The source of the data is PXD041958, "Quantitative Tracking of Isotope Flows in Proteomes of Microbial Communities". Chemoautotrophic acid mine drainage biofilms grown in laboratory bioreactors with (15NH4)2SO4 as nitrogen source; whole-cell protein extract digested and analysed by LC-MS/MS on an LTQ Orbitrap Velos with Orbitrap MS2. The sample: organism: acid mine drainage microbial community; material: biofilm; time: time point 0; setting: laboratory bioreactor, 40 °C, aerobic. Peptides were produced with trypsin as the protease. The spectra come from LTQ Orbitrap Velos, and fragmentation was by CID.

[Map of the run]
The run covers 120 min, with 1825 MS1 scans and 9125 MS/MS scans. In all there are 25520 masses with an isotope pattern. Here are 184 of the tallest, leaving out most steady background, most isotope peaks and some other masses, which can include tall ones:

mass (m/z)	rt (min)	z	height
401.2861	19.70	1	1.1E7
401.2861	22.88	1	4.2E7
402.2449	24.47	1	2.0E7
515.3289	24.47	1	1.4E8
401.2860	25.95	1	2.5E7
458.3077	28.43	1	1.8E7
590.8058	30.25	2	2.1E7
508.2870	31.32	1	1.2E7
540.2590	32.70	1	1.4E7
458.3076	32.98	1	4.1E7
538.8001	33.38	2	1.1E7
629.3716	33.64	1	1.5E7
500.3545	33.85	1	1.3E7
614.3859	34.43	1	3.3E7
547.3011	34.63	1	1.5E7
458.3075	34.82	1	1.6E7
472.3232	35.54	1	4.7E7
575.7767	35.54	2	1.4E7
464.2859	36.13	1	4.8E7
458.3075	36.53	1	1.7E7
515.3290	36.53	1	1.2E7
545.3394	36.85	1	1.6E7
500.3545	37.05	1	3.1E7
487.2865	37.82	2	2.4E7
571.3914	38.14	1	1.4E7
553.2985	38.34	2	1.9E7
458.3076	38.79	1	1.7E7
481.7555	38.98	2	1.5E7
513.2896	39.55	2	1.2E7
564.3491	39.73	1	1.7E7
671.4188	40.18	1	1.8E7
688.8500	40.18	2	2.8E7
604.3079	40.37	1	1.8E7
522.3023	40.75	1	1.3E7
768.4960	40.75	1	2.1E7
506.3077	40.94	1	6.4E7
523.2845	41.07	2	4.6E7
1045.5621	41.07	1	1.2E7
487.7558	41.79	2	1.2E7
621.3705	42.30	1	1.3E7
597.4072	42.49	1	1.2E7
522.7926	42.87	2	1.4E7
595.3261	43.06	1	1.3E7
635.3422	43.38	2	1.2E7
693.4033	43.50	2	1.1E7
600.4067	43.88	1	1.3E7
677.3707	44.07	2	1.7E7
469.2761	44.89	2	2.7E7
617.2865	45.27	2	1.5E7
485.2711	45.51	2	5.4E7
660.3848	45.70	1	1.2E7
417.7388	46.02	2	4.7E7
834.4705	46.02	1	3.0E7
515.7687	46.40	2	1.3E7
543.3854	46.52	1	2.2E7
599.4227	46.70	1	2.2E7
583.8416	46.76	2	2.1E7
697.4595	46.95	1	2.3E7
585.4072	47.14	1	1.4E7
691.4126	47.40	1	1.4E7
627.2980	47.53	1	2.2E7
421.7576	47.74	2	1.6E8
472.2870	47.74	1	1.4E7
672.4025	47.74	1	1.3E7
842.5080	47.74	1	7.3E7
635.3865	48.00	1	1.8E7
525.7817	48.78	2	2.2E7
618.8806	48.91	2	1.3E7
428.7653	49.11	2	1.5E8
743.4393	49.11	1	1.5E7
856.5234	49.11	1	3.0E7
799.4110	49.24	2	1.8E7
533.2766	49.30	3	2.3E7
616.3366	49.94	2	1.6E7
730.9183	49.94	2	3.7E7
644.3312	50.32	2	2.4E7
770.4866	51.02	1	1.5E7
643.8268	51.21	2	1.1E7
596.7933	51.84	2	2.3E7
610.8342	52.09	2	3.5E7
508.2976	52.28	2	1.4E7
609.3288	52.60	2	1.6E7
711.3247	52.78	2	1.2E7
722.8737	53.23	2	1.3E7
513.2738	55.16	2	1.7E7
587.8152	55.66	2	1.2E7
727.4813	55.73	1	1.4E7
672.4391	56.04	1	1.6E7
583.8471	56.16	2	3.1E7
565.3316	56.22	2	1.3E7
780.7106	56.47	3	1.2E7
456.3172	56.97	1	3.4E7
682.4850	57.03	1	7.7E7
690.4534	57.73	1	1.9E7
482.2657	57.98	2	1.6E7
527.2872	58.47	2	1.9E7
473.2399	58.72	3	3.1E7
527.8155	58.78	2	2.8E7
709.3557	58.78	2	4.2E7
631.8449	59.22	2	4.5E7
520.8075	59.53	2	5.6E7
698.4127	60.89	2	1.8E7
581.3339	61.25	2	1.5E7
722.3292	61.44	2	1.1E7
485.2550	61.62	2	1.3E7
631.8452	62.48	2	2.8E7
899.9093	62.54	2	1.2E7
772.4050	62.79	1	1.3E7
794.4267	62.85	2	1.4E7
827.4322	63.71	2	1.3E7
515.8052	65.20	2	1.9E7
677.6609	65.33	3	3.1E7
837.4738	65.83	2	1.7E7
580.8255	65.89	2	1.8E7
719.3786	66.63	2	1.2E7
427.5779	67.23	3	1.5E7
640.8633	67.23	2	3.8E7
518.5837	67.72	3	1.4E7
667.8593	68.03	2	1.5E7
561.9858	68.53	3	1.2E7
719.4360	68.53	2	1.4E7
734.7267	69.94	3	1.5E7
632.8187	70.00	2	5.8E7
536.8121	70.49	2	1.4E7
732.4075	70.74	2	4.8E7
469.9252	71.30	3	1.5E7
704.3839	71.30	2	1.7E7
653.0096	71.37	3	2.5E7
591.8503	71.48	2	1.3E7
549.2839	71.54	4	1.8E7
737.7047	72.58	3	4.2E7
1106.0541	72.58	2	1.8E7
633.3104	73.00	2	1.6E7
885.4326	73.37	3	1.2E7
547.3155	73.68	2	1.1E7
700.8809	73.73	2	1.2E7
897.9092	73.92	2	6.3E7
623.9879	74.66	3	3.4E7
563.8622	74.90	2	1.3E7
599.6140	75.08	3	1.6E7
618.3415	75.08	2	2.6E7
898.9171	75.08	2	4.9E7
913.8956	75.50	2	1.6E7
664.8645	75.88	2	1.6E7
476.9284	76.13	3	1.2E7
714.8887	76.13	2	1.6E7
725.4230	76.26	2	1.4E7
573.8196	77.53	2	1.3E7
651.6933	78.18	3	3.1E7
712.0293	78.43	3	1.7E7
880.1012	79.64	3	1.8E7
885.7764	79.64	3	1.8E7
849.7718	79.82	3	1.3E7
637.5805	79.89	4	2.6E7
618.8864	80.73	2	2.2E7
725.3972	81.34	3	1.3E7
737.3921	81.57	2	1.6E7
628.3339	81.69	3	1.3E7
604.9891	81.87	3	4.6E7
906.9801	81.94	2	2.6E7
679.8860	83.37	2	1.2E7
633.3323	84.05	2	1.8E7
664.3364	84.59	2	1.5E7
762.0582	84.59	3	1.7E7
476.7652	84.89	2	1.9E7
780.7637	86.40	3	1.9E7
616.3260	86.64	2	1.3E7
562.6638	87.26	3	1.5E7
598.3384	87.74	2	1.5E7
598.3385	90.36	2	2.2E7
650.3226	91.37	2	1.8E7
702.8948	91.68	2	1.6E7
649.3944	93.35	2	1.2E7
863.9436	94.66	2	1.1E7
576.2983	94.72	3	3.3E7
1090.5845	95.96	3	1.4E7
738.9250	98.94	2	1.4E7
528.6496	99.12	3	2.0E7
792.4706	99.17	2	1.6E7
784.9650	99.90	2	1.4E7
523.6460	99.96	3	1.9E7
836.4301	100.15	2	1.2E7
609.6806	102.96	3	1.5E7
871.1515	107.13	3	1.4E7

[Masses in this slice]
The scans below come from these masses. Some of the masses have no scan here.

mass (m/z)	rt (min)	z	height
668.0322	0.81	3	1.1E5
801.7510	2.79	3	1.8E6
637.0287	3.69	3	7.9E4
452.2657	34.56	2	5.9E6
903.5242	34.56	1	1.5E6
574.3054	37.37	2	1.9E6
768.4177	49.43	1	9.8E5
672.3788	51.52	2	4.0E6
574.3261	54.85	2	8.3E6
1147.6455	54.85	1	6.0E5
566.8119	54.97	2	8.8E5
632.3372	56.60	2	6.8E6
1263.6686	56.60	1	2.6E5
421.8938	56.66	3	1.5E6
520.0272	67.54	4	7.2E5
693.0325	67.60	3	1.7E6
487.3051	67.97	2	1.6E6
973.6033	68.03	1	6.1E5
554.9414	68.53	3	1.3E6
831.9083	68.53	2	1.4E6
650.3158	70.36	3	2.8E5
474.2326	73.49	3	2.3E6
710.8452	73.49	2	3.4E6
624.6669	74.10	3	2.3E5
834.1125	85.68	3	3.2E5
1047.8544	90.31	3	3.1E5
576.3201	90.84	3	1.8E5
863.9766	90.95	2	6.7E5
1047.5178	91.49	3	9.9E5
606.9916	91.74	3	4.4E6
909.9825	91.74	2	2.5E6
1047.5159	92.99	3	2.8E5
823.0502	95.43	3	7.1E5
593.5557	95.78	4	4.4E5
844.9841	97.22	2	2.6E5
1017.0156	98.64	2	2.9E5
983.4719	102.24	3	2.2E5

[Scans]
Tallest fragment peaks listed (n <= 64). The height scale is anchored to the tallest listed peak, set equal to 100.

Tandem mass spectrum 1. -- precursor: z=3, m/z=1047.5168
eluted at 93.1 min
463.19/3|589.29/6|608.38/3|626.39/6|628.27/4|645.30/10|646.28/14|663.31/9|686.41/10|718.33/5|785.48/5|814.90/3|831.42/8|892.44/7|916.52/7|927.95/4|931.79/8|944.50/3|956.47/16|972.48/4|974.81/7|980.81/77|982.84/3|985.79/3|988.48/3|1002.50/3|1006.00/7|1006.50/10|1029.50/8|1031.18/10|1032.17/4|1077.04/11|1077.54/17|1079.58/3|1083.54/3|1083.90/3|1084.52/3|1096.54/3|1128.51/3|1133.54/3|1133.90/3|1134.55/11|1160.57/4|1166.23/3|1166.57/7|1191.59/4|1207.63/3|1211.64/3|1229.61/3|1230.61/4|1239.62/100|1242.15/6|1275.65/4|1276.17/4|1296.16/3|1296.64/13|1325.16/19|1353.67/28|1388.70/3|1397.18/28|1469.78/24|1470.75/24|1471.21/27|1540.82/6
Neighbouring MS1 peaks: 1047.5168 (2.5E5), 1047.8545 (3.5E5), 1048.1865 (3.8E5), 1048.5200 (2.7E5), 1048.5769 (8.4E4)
Identified fragments: b7-H2O 645.30 | b7-NH3 646.28 | b7 663.31 | y18 2+ 892.44 | y19 2+ 927.95 | y30 3+ 931.79 | y20 2+ 956.47 | y31 3+ 980.81 | b10 988.48 | y21 2+ 1006.00 | y21 2+ isotope 1006.50 | y23 2+ 1077.04 | y23 2+ isotope 1077.54 | y11 1128.51 | y24 2+ 1134.55 | b13 1229.61 | y26-H2O 2+ 1230.61 | y26 2+ 1239.62 | y27 2+ 1296.64 | y28 2+ 1325.16 | y29 2+ 1353.67 | y30 2+ 1397.18
Call: TVFSGGNPLN(+0.98)AAVGAGVLTLGDSHGGAIEQCAR - 0.90

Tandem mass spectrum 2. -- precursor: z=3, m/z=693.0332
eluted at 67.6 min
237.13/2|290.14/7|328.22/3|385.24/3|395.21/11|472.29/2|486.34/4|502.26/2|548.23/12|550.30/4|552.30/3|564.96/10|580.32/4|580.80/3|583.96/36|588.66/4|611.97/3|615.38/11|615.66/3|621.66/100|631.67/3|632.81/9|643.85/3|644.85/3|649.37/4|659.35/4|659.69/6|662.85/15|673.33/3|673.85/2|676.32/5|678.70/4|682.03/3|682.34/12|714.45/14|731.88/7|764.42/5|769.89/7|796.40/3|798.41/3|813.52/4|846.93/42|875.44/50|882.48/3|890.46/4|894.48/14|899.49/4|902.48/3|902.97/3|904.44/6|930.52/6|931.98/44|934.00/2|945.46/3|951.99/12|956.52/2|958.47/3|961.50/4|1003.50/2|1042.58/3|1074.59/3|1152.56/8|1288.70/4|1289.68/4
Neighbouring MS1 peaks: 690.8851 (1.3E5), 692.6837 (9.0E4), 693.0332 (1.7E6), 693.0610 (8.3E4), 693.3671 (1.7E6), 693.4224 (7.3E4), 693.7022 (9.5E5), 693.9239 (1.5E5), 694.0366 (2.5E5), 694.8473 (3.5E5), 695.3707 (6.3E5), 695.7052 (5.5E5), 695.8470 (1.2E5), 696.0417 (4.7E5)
Identified fragments: y2 290.14 | b3 328.22 | b4 385.24 | y6 2+ 395.21 | y8 2+ 502.26 | y4 548.23 | y16 3+ 583.96 | y17 3+ 621.66 | y11 2+ 643.85 | b13 2+ 644.85 | y18 3+ 659.35 | y18 3+ isotope 659.69 | y5 676.32 | y13 2+ 769.89 | y14 2+ 798.41 | y15 2+ 846.93 | y16 2+ 875.44 | b9 890.46 | b17 2+ 894.48 | y7 904.44 | y17 2+ 931.98 | b18 2+ 951.99 | b10 961.50 | y8 1003.50 | b11 1074.59 | b13 1288.70
Call: TLLGPGHDVAIVDLKEEDR - 0.99

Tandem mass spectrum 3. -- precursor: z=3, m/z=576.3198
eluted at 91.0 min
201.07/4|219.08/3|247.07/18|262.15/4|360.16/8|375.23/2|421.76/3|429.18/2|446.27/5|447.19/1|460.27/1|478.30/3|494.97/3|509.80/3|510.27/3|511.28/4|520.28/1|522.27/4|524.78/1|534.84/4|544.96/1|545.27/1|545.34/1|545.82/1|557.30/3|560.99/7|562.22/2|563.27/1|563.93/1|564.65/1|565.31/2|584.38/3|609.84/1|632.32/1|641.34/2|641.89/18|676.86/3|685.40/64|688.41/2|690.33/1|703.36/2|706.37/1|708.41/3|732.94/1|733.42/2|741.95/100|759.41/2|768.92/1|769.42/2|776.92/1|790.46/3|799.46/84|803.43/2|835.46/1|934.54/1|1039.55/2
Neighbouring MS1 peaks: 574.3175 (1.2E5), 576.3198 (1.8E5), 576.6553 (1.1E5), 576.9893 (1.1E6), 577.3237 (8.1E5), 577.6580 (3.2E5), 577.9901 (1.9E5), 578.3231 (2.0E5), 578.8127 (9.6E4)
Identified fragments: y2 262.15 | y3 375.23 | y4 446.27 | y9 2+ 510.27 | y5-H2O 557.30 | y6 688.41 | b7 708.41 | y7 835.46 | b10 1039.55
Call: APALNIQPSFIEALSR - 0.90

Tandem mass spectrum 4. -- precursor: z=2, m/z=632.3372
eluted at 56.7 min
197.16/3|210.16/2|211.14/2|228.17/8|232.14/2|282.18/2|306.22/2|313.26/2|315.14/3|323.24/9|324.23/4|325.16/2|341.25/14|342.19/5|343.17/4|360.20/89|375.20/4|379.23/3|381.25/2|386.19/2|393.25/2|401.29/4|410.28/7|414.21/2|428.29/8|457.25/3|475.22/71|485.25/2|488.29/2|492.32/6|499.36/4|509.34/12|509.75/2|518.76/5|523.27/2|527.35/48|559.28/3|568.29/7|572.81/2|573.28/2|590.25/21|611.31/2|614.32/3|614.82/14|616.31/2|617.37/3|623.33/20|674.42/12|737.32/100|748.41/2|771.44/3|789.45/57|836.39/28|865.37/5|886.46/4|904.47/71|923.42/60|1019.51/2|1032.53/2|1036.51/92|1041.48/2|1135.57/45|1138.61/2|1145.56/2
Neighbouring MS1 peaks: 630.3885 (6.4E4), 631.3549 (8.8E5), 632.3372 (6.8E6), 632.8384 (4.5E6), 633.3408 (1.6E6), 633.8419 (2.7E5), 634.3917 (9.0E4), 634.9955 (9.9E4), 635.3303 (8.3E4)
Identified fragments: b2-H2O 210.16 | b2-NH3 211.14 | b2 228.17 | y2 232.14 | a3 313.26 | b3-H2O 323.24 | b3-NH3 324.23 | b3 341.25 | y3-H2O 342.19 | y3-NH3 343.17 | y3 360.20 | b4-H2O 410.28 | b4 428.29 | y4 475.22 | a5 499.36 | b5-H2O 509.34 | y9-H2O 2+ 509.75 | y9 2+ 518.76 | b5 527.35 | y10-H2O 2+ 559.28 | y10 2+ 568.29 | y5 590.25 | precursor-H2O 2+ 623.33 | b6 674.42 | y6 737.32 | b7-H2O 771.44 | b7 789.45 | y7 836.39 | b8-H2O 886.46 | b8 904.47 | y8 923.42 | b9 1032.53 | y9 1036.51 | y10 1135.57
Call: KVLSVFDDQGR - 0.99

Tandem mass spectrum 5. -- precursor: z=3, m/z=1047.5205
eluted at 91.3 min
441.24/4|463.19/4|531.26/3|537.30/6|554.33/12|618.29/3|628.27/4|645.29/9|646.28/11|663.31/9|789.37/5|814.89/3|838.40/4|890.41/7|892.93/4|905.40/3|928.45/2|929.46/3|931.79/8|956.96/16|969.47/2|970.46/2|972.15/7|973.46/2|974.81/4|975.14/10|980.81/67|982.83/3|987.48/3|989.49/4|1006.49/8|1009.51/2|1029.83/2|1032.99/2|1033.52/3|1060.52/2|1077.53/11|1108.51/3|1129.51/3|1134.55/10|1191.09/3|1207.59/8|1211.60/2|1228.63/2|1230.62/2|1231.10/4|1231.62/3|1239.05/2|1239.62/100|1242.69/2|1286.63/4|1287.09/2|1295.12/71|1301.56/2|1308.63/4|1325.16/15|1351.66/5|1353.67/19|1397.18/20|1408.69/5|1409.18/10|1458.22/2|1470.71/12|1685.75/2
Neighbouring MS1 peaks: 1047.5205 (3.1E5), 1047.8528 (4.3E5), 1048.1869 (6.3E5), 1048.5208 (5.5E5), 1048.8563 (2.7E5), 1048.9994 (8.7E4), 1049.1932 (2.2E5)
The same precursor as scan 1, but 2 min earlier. A modification may sit on another residue here, which would move the fragments between the two sites. The peaks in common include that scan's b7, y24 2+, y26 2+, y28 2+, y29 2+, y30 2+, y30 3+ and y31 3+.
Identified fragments: b6-H2O 531.26 | b7-H2O 645.29 | b7-NH3 646.28 | b7 663.31 | y16 2+ 814.89 | y18 2+ 892.93 | y19 2+ 928.45 | y30 3+ 931.79 | y20 2+ 956.96 | b10-H2O 969.47 | b10-NH3 970.46 | y31 3+ 980.81 | b10 987.48 | y21 2+ 1006.49 | y23 2+ 1077.53 | y11 1129.51 | y24 2+ 1134.55 | y25 2+ 1191.09 | b13-NH3 1211.60 | b13 1228.63 | y26-H2O 2+ 1230.62 | y26-NH3 2+ 1231.10 | y26 2+ 1239.62 | y13 1301.56 | y28 2+ 1325.16 | y29 2+ 1353.67 | y30 2+ 1397.18 | y31 2+ 1470.71
Call: TVFSGGNPLNAAVGAGVLTLGDSHGGAIEQ(+0.98)CAR - 0.90

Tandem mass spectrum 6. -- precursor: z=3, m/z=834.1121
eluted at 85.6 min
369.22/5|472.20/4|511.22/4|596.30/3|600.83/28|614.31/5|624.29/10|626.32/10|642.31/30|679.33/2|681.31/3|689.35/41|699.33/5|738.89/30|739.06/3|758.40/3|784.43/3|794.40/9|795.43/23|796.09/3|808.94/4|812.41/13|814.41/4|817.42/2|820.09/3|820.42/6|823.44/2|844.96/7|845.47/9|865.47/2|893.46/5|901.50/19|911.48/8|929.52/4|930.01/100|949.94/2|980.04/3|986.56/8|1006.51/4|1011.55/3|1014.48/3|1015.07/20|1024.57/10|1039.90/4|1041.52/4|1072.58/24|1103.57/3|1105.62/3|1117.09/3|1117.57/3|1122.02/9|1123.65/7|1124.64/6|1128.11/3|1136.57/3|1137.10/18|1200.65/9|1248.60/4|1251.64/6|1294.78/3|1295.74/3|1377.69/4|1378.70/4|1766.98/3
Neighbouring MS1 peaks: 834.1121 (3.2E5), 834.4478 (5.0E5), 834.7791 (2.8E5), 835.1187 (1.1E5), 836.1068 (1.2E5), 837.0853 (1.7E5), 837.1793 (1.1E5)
Identified fragments: b5 472.20 | b6-H2O 511.22 | a7 614.31 | b7-H2O 624.29 | b7 642.31 | b8-H2O 681.31 | y12 2+ 689.35 | b8 699.33 | y13 2+ 738.89 | y21 3+ 758.40 | b9-H2O 794.40 | y14 2+ 795.43 | b9 812.41 | y7-H2O 820.42 | y15 2+ 844.96 | y15 2+ isotope 845.47 | b10-H2O 893.46 | y16 2+ 901.50 | b10 911.48 | y17 2+ 930.01 | y18 2+ 986.56 | y19 2+ 1015.07 | b11 1024.57 | y20 2+ 1072.58 | b12-H2O 1105.62 | y21 2+ 1137.10 | y12 1377.69 | y12 isotope 1378.70
Call: GGIEDGIGIVLVPTQNVTEFKEGK - 0.90

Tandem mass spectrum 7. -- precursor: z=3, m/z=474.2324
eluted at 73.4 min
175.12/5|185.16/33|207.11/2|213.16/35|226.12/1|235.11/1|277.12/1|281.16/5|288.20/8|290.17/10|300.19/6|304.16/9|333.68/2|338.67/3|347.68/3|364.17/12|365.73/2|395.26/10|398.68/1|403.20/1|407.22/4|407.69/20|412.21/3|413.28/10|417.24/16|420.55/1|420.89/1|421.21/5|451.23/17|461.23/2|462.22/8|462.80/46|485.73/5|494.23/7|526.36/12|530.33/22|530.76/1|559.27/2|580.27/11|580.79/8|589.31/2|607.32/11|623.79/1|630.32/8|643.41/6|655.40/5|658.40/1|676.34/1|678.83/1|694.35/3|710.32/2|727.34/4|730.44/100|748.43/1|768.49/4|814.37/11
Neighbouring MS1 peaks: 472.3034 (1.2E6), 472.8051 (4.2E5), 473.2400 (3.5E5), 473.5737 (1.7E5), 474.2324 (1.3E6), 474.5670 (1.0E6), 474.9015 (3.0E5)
Identified fragments: y1 175.12 | y3 2+ 226.12 | y2 304.16 | b6-H2O 2+ 338.67 | b6 2+ 347.68 | y5 2+ 364.17 | y6-H2O 2+ 398.68 | y6 2+ 407.69 | b7-H2O 2+ 412.21 | b7 2+ 421.21 | y3 451.23 | b8 2+ 485.73 | b4 494.23 | b9 2+ 559.27 | y4 580.27 | b5-H2O 589.31 | b5 607.32 | b10 2+ 623.79 | b6-H2O 676.34 | b6 694.35 | y5 727.34 | y6 814.37
Call: EHNLISFEFER - 0.99

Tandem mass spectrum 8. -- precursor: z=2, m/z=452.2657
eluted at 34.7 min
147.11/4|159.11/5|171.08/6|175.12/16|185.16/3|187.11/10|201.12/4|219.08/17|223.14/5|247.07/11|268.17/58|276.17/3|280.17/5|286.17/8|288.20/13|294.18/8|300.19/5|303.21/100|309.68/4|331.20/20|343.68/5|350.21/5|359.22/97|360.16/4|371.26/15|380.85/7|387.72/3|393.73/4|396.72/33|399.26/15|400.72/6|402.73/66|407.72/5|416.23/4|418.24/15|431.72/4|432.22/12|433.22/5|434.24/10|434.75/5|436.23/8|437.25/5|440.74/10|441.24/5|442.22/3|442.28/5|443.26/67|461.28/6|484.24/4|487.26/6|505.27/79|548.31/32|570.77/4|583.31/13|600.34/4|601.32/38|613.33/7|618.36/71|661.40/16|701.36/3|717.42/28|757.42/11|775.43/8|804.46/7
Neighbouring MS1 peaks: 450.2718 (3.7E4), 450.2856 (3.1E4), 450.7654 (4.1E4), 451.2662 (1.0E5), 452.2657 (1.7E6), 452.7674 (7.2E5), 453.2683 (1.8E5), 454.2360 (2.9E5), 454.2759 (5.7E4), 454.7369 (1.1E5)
Identified fragments: y1 147.11 | a2 159.11 | b2 187.11 | internal LS 201.12 | b3-H2O 268.17 | b3 286.17 | internal SVL 300.19 | y2 303.21 | y5 2+ 309.68 | y6-H2O 2+ 350.21 | y6 2+ 359.22 | a4 371.26 | y7-H2O 2+ 393.73 | b4 399.26 | y7 2+ 402.73 | y3 418.24 | precursor-H2O 2+ 443.26 | y4-H2O 487.26 | y4 505.27 | b6-H2O 583.31 | y5-H2O 600.34 | b6 601.32 | y5 618.36 | y6 717.42 | b7 757.42 | y7 804.46
Call: VSVLSDRK - 0.99

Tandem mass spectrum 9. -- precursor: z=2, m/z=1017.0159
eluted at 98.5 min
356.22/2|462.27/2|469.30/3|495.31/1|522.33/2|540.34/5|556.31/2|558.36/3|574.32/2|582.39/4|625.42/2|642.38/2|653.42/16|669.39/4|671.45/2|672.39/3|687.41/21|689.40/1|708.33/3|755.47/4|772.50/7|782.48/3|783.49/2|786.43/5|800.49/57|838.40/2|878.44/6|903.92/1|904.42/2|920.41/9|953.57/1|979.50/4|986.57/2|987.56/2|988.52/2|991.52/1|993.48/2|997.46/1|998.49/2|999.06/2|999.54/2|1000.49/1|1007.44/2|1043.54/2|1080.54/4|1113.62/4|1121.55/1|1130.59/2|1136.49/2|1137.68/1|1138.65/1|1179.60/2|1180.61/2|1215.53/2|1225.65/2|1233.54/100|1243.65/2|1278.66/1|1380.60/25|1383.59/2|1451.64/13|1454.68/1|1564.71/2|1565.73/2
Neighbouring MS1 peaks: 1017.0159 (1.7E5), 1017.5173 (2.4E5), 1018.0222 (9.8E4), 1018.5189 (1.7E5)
Identified fragments: internal LLE 356.22 | y4 462.27 | b4 469.30 | b5 582.39 | b6 653.42 | y6 708.33 | a7 772.50 | b7-H2O 782.48 | b7 800.49 | y16 2+ 903.92 | y16 2+ isotope 904.42 | y8 920.41 | y9 1007.44 | b10 1113.62 | y10 1136.49 | y11-H2O 1215.53 | y11 1233.54 | y12 1380.60 | y13 1451.64
Call: LLLEIAFPESPDMDSLSR - 0.99

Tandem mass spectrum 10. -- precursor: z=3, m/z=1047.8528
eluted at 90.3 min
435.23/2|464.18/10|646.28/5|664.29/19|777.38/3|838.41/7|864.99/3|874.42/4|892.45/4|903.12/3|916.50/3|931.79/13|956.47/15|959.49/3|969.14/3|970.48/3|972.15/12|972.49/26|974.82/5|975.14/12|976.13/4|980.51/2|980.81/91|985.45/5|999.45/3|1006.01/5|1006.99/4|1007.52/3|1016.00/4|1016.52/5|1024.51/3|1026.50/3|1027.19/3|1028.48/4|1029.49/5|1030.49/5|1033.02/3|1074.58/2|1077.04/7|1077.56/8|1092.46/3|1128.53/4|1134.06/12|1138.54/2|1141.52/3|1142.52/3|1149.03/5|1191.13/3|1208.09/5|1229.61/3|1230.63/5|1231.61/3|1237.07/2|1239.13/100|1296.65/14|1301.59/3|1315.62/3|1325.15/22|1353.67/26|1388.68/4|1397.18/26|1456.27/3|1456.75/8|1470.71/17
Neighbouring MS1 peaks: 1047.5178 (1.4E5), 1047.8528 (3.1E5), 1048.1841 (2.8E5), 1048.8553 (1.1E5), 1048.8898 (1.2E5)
Identified fragments: b4 435.23 | b7-H2O 646.28 | b7 664.29 | b9 874.42 | y18 2+ 892.45 | y30 3+ 931.79 | y20 2+ 956.47 | b10-H2O 970.48 | y31 3+ 980.81 | y21 2+ 1006.01 | y22-NH3 2+ 1033.02 | y23 2+ 1077.04 | y11 1128.53 | y24 2+ 1134.06 | b13 1229.61 | y26-NH3 2+ 1230.63 | y26 2+ 1239.13 | y27 2+ 1296.65 | y28 2+ 1325.15 | y29 2+ 1353.67 | y30-NH3 2+ 1388.68 | y30 2+ 1397.18 | y31 2+ 1470.71
Call: TVFSGGN(+0.98)PLNAAVGAGVLTLGDSHGGAIEQCAR as its M+1 isotope - 0.90

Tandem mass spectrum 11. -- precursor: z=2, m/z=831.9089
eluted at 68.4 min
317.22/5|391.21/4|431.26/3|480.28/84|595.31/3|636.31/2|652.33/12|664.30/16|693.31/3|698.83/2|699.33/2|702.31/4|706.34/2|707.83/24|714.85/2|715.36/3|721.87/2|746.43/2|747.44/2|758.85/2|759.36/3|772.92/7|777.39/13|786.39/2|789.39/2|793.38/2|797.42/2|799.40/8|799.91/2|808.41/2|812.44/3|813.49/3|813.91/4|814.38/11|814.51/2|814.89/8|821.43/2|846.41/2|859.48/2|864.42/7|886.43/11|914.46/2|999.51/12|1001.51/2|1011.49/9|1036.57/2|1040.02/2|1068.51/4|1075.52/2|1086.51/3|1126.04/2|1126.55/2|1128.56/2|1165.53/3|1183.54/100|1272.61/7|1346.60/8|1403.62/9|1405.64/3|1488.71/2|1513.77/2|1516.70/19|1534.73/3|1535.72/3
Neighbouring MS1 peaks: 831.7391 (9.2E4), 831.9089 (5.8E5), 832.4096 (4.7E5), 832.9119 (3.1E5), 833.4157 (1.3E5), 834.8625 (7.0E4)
Identified fragments: y3 317.22 | b3 391.21 | y4 480.28 | y5 595.31 | a6 636.31 | y6 652.33 | b6 664.30 | b13-H2O 2+ 693.31 | b13 2+ 702.31 | y13-NH3 2+ 706.34 | y13 2+ 714.85 | y13 2+ isotope 715.36 | b14 2+ 758.85 | b14 2+ isotope 759.36 | b7 777.39 | y7 799.40 | b8-H2O 846.41 | b8 864.42 | y8 886.43 | y9 999.51 | b9 1011.49 | b10 1068.51 | y10 1128.56 | b11-H2O 1165.53 | b11 1183.54 | y12 1272.61 | b12 1346.60 | b13 1403.62 | a14 1488.71 | b14 1516.70
Call: AYRGSELSFGDYGLK - 0.99

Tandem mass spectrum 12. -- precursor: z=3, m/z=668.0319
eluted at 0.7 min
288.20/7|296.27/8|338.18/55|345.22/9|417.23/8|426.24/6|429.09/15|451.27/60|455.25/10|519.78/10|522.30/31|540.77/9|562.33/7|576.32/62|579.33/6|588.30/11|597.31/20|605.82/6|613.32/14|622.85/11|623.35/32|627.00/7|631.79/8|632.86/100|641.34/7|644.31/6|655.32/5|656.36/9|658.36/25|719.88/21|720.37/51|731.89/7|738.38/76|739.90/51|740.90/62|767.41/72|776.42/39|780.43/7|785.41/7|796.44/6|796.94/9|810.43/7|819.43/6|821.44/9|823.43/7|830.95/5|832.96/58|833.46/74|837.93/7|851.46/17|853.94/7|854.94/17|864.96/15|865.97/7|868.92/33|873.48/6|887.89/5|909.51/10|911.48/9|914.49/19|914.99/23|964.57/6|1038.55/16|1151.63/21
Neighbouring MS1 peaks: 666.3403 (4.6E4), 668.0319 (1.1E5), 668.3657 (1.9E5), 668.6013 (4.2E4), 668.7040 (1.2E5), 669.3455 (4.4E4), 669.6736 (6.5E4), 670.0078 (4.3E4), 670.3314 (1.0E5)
Identified fragments: y2 338.18 | y7-H2O 2+ 417.23 | y7 2+ 426.24 | y3 451.27 | y4 522.30 | y5 623.35 | y6-H2O 720.37 | y6 738.38 | b8 810.43 | y14-H2O 2+ 821.44 | y7-H2O 833.46 | y7 851.46 | y15-H2O 2+ 864.96 | b9 909.51 | y16-H2O 2+ 914.49 | y16-NH3 2+ 914.99 | b10 1038.55 | b11 1151.63
Call: VGVSPEQLVEILDTALYR - 0.99

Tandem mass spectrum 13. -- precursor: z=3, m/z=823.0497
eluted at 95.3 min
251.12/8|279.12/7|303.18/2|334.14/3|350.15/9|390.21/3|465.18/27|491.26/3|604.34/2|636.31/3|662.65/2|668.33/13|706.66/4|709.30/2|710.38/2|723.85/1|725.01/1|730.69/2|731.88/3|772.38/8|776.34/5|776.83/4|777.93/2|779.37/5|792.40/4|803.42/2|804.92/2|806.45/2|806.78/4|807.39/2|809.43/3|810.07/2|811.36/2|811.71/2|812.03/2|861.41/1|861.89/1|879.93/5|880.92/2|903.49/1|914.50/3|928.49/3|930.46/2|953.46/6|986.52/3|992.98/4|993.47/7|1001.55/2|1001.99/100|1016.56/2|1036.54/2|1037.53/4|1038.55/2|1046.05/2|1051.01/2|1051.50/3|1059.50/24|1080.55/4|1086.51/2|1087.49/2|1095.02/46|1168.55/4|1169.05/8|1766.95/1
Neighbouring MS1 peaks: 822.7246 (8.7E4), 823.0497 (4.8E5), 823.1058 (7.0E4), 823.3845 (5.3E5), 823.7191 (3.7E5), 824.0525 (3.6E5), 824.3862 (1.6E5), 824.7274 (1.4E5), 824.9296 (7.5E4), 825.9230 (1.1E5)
Identified fragments: a2 251.12 | b2 279.12 | internal FAD 334.14 | b3 350.15 | b4 465.18 | y19 3+ 706.66 | b6 709.30 | y13 2+ 723.85 | y14 2+ 772.38 | y21 3+ 779.37 | y16 2+ 879.93 | y17 2+ 953.46 | y18-H2O 2+ 992.98 | y18-NH3 2+ 993.47 | y18 2+ 1001.99 | y19 2+ 1059.50 | y20-NH3 2+ 1086.51 | b20 2+ 1087.49 | y20 2+ 1095.02 | y21 2+ 1168.55 | y21 2+ isotope 1169.05
Call: MFADPFNTPGLVIDQSMHDGFK - 0.90

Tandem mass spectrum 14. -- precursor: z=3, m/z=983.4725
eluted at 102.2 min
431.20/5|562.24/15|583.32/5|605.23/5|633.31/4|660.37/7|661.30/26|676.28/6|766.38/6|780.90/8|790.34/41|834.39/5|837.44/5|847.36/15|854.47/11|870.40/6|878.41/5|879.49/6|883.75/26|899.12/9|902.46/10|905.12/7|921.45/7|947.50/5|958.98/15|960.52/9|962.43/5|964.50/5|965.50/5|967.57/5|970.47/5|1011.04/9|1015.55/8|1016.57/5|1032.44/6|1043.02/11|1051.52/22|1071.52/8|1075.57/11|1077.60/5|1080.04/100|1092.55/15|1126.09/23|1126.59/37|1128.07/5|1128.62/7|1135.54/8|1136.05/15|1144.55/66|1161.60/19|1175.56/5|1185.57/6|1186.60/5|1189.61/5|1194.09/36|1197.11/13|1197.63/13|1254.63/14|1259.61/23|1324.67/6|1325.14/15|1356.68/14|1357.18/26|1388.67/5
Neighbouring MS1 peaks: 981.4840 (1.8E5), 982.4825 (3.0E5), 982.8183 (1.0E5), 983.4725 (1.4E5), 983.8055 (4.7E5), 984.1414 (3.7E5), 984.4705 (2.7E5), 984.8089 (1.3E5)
Identified fragments: b4 431.20 | b5 562.24 | y5 583.32 | a6 633.31 | b6 661.30 | y14 2+ 780.90 | b7 790.34 | y15 2+ 837.44 | b8 847.36 | y8 854.47 | y24 3+ 883.75 | y25 3+ 921.45 | y17 2+ 958.98 | y9 967.57 | b10 1032.44 | y19-NH3 2+ 1043.02 | y19 2+ 1051.52 | y20-NH3 2+ 1071.52 | y20 2+ 1080.04 | y21-H2O 2+ 1135.54 | y21-NH3 2+ 1136.05 | y21 2+ 1144.55 | y22-NH3 2+ 1185.57 | y22 2+ 1194.09 | y23 2+ 1259.61 | y24 2+ 1325.14
Call: DAIMMVEGQGNEISEETFLSAIDLAHK - 0.90

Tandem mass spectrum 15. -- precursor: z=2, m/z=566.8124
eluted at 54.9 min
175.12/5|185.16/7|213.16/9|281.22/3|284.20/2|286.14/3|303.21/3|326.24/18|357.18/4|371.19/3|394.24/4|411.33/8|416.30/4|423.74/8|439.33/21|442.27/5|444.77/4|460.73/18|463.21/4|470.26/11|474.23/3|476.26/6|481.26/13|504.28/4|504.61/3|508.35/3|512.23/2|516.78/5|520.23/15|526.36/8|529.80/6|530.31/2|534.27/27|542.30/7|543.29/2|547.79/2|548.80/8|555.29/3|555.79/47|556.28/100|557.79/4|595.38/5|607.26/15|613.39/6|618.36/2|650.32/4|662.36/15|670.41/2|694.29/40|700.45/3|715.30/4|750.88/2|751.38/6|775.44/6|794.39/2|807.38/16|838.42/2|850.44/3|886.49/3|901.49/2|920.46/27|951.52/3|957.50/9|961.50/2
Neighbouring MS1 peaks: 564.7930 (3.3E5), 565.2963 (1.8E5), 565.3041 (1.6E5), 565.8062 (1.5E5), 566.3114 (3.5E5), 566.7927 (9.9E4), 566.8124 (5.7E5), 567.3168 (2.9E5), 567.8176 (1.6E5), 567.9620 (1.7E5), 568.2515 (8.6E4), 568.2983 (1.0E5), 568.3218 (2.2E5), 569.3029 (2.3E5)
Identified fragments: y1 175.12 | a2 185.16 | b2 213.16 | b3 326.24 | a4 411.33 | b4 439.33 | y9 2+ 460.73 | y4 463.21 | b5-H2O 508.35 | y5 520.23 | b5 526.36 | b6-H2O 595.38 | y6 607.26 | b6 613.39 | b7 670.41 | y7 694.29 | y8 807.38 | b9 901.49 | y9 920.46
Call: IVLISSGCQGR - 0.99

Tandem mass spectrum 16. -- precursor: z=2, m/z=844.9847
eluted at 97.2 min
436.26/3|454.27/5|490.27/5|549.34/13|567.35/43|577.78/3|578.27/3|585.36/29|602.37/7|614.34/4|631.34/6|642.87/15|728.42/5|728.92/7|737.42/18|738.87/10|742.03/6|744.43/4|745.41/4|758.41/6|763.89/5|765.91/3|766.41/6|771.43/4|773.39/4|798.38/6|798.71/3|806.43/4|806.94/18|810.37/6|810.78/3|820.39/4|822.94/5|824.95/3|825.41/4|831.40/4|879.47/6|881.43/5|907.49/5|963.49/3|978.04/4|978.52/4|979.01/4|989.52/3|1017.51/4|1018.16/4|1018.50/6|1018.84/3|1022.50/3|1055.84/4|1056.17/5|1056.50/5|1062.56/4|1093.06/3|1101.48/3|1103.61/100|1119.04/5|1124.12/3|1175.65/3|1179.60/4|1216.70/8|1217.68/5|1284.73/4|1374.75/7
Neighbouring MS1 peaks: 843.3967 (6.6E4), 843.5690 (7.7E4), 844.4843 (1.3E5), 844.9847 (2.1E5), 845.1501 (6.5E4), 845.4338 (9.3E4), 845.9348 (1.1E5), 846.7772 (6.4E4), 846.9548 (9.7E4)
Identified fragments: b5-H2O 454.27 | internal VYLN 490.27 | b6-H2O 567.35 | b6 585.36 | y6 631.34 | y14-H2O 2+ 728.42 | y14-NH3 2+ 728.92 | y14 2+ 737.42 | y7 744.43 | y8 907.49 | y9-NH3 989.52 | y10 1103.61 | y11 1216.70 | y13 1374.75
Call: TLVGTLPVYLNALEGK as its M+1 isotope - 0.90

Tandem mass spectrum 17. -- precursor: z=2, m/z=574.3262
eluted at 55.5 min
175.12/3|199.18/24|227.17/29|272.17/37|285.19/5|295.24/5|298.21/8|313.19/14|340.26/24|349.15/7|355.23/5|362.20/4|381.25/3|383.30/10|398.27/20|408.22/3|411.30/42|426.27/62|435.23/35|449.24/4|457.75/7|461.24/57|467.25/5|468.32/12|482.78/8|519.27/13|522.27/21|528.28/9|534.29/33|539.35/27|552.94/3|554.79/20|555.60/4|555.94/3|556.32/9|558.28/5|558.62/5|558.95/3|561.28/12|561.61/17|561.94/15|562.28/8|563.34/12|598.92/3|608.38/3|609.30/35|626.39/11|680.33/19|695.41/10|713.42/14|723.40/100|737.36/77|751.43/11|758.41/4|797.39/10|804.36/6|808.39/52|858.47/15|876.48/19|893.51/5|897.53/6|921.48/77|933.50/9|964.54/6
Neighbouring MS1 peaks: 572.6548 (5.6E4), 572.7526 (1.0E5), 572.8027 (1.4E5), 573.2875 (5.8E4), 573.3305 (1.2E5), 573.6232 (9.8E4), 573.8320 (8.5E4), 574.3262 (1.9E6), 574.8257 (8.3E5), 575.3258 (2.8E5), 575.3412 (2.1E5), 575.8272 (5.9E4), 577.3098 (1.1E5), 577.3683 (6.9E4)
Identified fragments: y1 175.12 | a2 199.18 | b2 227.17 | y2 272.17 | internal IIA 298.21 | internal IAGA 313.19 | b3 340.26 | internal IIAG 355.23 | a4 383.30 | b4 411.30 | y3 435.23 | y9 2+ 461.24 | b5 468.32 | y4 522.27 | b6 539.35 | b7-H2O 608.38 | y5 609.30 | b7 626.39 | y6 680.33 | b8-H2O 695.41 | b8 713.42 | y7 737.36 | y8 808.39 | b9-H2O 858.47 | b9 876.48 | y9 921.48
Call: IIIAGASSYPR - 0.99

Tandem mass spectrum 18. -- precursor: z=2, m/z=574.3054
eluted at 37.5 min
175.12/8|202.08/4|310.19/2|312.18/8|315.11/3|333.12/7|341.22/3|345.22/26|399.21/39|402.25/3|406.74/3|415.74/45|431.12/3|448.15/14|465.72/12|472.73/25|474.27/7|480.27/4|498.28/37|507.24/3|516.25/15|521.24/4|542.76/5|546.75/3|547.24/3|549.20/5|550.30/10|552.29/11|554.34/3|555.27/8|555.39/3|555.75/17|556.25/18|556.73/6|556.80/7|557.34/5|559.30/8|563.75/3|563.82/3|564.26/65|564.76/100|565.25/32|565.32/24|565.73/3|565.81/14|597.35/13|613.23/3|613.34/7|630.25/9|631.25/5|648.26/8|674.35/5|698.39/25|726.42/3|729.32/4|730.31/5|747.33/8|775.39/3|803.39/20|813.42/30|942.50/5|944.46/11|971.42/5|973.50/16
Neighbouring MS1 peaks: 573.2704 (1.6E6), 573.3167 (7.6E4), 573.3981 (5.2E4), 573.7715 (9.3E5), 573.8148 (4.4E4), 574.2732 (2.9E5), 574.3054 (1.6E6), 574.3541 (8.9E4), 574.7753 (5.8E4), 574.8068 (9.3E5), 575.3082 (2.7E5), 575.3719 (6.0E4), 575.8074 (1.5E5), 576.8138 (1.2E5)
Identified fragments: y1 175.12 | y3 345.22 | y7-H2O 2+ 406.74 | y7 2+ 415.74 | y4 474.27 | y8 2+ 480.27 | y5-NH3 613.34 | b6 674.35 | y6-NH3 726.42 | a7 775.39 | b7 803.39 | y8-NH3 942.50 | b9 973.50
Call: STESIRQ(+0.98)GIR - 0.99

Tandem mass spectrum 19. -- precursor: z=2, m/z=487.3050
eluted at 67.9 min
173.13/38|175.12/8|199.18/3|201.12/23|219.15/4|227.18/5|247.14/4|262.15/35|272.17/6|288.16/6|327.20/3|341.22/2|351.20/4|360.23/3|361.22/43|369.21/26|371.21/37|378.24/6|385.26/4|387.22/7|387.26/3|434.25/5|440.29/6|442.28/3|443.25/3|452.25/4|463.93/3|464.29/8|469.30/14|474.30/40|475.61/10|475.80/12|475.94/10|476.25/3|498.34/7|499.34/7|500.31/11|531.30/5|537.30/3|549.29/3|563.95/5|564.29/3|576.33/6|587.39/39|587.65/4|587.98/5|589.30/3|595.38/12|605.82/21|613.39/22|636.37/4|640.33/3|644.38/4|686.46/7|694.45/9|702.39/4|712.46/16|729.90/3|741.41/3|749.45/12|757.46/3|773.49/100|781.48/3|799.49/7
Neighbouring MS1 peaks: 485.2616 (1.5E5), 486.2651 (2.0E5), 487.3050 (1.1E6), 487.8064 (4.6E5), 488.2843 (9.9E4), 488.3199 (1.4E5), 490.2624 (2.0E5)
Identified fragments: a2 173.13 | y1 175.12 | internal LL-CO 199.18 | b2 201.12 | internal LL 227.18 | y2 262.15 | b3 288.16 | y3 361.22 | b4-H2O 369.21 | y7-H2O 2+ 378.24 | y4 474.30 | b5 500.31 | y5 587.39 | b6-H2O 595.38 | b6 613.39 | y6 686.46 | b7-H2O 694.45 | b7 712.46 | y7 773.49 | b8-H2O 781.48 | b8 799.49
Call: SISVLLVSR - 0.99

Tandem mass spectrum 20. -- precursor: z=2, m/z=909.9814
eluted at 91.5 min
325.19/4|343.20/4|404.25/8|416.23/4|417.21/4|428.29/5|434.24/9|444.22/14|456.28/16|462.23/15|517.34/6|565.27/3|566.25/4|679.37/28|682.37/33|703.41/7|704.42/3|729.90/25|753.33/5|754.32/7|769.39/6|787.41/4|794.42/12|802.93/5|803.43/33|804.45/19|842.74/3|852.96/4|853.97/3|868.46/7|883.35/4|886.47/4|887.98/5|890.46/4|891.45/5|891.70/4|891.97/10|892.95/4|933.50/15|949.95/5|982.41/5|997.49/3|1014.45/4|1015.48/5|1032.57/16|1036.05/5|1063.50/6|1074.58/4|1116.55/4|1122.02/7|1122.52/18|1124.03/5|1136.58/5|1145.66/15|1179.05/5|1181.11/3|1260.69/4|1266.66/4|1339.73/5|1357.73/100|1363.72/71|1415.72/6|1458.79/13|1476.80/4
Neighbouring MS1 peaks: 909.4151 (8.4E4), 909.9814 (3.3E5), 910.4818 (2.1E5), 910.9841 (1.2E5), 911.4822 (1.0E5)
Identified fragments: y3 404.25 | a5 434.24 | b5-H2O 444.22 | b5 462.23 | y4 517.34 | y11 2+ 679.37 | y5 703.41 | y12 2+ 729.90 | b8-H2O 769.39 | b8 787.41 | y13-H2O 2+ 794.42 | y13 2+ 803.43 | y6 804.45 | y14 2+ 852.96 | b9-H2O 868.46 | b9 886.47 | y7 933.50 | b10-H2O 997.49 | y8 1032.57 | b11 1116.55 | y9 1145.66 | y10 1260.69 | y11-H2O 1339.73 | y11 1357.73 | b13 1415.72 | y12 1458.79
Call: GGVFTPDLVETWIKEK - 0.99

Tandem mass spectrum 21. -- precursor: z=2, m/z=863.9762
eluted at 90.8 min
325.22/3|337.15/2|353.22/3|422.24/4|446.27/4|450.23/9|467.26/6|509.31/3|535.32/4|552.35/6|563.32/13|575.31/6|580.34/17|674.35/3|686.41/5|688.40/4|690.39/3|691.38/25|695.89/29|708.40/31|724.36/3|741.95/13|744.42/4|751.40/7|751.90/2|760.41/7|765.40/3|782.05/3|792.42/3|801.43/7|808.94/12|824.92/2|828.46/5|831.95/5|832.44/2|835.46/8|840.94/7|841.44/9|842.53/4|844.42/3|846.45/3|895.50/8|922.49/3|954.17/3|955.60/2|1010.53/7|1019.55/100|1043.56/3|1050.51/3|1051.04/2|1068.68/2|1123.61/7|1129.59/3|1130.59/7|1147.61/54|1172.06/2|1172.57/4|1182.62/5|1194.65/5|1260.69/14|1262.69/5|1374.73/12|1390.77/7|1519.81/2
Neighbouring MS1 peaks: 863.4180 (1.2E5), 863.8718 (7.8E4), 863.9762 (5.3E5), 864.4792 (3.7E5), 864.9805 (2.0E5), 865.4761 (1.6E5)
The same neutral mass as scan 3, at another charge and at about the same time. The peaks in common include scan 3's b7, y4, y6 and y7.
Identified fragments: a4 325.22 | b4 353.22 | y4 446.27 | b5-NH3 450.23 | b5 467.26 | internal PALNI 509.31 | a6 552.35 | b6-NH3 563.32 | y5 575.31 | b6 580.34 | y6 688.40 | b7-H2O 690.39 | b7-NH3 691.38 | b7 708.40 | y13 2+ 744.42 | y15 2+ 828.46 | y7 835.46 | y8 922.49 | y9 1019.55 | y10-H2O 1129.59 | y10-NH3 1130.59 | y10 1147.61 | y11 1260.69 | y12 1374.73
Call: APALNIQPSFIEALSR - 0.99

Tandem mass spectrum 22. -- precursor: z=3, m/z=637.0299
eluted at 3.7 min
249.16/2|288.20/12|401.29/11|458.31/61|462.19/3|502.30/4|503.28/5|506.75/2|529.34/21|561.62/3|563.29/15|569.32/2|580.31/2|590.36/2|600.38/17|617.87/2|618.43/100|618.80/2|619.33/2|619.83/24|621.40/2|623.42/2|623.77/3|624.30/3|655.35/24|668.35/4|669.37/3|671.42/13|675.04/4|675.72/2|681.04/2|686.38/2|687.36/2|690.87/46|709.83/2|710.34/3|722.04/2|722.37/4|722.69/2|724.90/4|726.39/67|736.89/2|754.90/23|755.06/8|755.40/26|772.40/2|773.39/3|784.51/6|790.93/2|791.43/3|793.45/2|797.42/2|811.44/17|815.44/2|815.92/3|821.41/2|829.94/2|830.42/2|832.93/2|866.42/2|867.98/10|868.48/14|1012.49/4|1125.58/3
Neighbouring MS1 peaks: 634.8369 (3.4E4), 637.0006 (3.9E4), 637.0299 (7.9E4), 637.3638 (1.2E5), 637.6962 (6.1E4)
Identified fragments: y2 288.20 | y3 401.29 | y4 458.31 | y5 529.34 | y12-NH3 2+ 590.36 | y6 600.38 | y7 671.42 | y8 784.51 | b9 1012.49 | b10 1125.58
Call: LDENQIDAIILAAAGLIR - 0.90

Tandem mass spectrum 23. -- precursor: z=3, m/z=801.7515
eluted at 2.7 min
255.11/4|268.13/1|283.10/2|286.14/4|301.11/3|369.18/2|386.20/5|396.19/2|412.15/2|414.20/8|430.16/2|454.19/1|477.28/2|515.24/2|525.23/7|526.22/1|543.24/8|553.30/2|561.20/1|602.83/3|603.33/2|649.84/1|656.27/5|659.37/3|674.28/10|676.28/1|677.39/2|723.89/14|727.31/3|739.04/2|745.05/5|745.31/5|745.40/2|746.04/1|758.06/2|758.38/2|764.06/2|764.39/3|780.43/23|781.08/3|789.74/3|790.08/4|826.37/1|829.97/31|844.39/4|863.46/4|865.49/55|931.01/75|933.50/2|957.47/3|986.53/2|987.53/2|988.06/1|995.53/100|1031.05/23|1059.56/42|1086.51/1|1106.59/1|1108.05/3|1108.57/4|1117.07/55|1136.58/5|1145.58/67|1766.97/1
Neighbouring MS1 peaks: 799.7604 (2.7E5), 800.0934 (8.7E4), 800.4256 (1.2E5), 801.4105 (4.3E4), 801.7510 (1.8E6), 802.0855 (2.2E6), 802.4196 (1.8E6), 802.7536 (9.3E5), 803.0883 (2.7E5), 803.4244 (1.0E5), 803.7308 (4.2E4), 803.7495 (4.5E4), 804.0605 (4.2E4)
Identified fragments: b3-H2O 268.13 | b3 286.14 | internal GDGA 301.11 | a5 386.20 | b5-H2O 396.19 | b5 414.20 | y4 477.28 | a6 515.24 | b6-H2O 525.23 | b6 543.24 | y10 2+ 553.30 | y11 2+ 602.83 | b7-H2O 656.27 | y12 2+ 659.37 | b7 674.28 | y6 677.39 | y13 2+ 723.89 | b8-H2O 727.31 | y21 3+ 745.05 | y22 3+ 764.06 | y22 3+ isotope 764.39 | y14 2+ 780.43 | b9-H2O 826.37 | y15 2+ 829.97 | b9 844.39 | y8 863.46 | y16 2+ 865.49 | y17 2+ 931.01 | b10 957.47 | y18-H2O 2+ 986.53 | y18 2+ 995.53 | y19 2+ 1031.05 | y20 2+ 1059.56 | b11 1086.51 | y21 2+ 1117.07 | y22-H2O 2+ 1136.58 | y22 2+ 1145.58
Call: IGDGAEMAVLELVELGESLSSKR - 0.99

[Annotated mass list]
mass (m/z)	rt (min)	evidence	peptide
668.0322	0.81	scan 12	VGVSPEQLVEILDTALYR
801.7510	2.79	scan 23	IGDGAEMAVLELVELGESLSSKR
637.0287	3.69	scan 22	LDENQIDAIILAAAGLIR
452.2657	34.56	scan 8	VSVLSDRK
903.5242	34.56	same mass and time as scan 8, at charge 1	VSVLSDRK
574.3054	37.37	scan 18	STESIRQ(+0.98)GIR
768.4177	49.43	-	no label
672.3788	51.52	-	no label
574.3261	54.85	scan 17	IIIAGASSYPR
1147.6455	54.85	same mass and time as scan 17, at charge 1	IIIAGASSYPR
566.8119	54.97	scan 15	IVLISSGCQGR
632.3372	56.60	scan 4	KVLSVFDDQGR
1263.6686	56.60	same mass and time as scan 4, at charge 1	KVLSVFDDQGR
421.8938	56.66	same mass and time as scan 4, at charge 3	KVLSVFDDQGR
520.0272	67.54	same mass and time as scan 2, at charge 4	TLLGPGHDVAIVDLKEEDR
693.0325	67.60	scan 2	TLLGPGHDVAIVDLKEEDR
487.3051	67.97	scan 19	SISVLLVSR
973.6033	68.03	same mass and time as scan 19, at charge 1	SISVLLVSR
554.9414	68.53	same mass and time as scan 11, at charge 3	AYRGSELSFGDYGLK
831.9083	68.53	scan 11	AYRGSELSFGDYGLK
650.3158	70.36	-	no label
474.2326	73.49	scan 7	EHNLISFEFER
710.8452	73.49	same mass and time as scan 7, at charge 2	EHNLISFEFER
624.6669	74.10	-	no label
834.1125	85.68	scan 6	GGIEDGIGIVLVPTQNVTEFKEGK
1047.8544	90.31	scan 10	TVFSGGN(+0.98)PLNAAVGAGVLTLGDSHGGAIEQCAR as its M+1 isotope
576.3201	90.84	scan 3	APALNIQPSFIEALSR
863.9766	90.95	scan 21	APALNIQPSFIEALSR
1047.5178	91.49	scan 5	TVFSGGNPLNAAVGAGVLTLGDSHGGAIEQ(+0.98)CAR
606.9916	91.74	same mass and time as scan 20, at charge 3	GGVFTPDLVETWIKEK
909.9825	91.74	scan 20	GGVFTPDLVETWIKEK
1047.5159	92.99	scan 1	TVFSGGNPLN(+0.98)AAVGAGVLTLGDSHGGAIEQCAR
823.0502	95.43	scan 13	MFADPFNTPGLVIDQSMHDGFK
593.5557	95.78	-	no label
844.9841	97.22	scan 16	TLVGTLPVYLNALEGK as its M+1 isotope
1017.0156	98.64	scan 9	LLLEIAFPESPDMDSLSR
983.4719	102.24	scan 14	DAIMMVEGQGNEISEETFLSAIDLAHK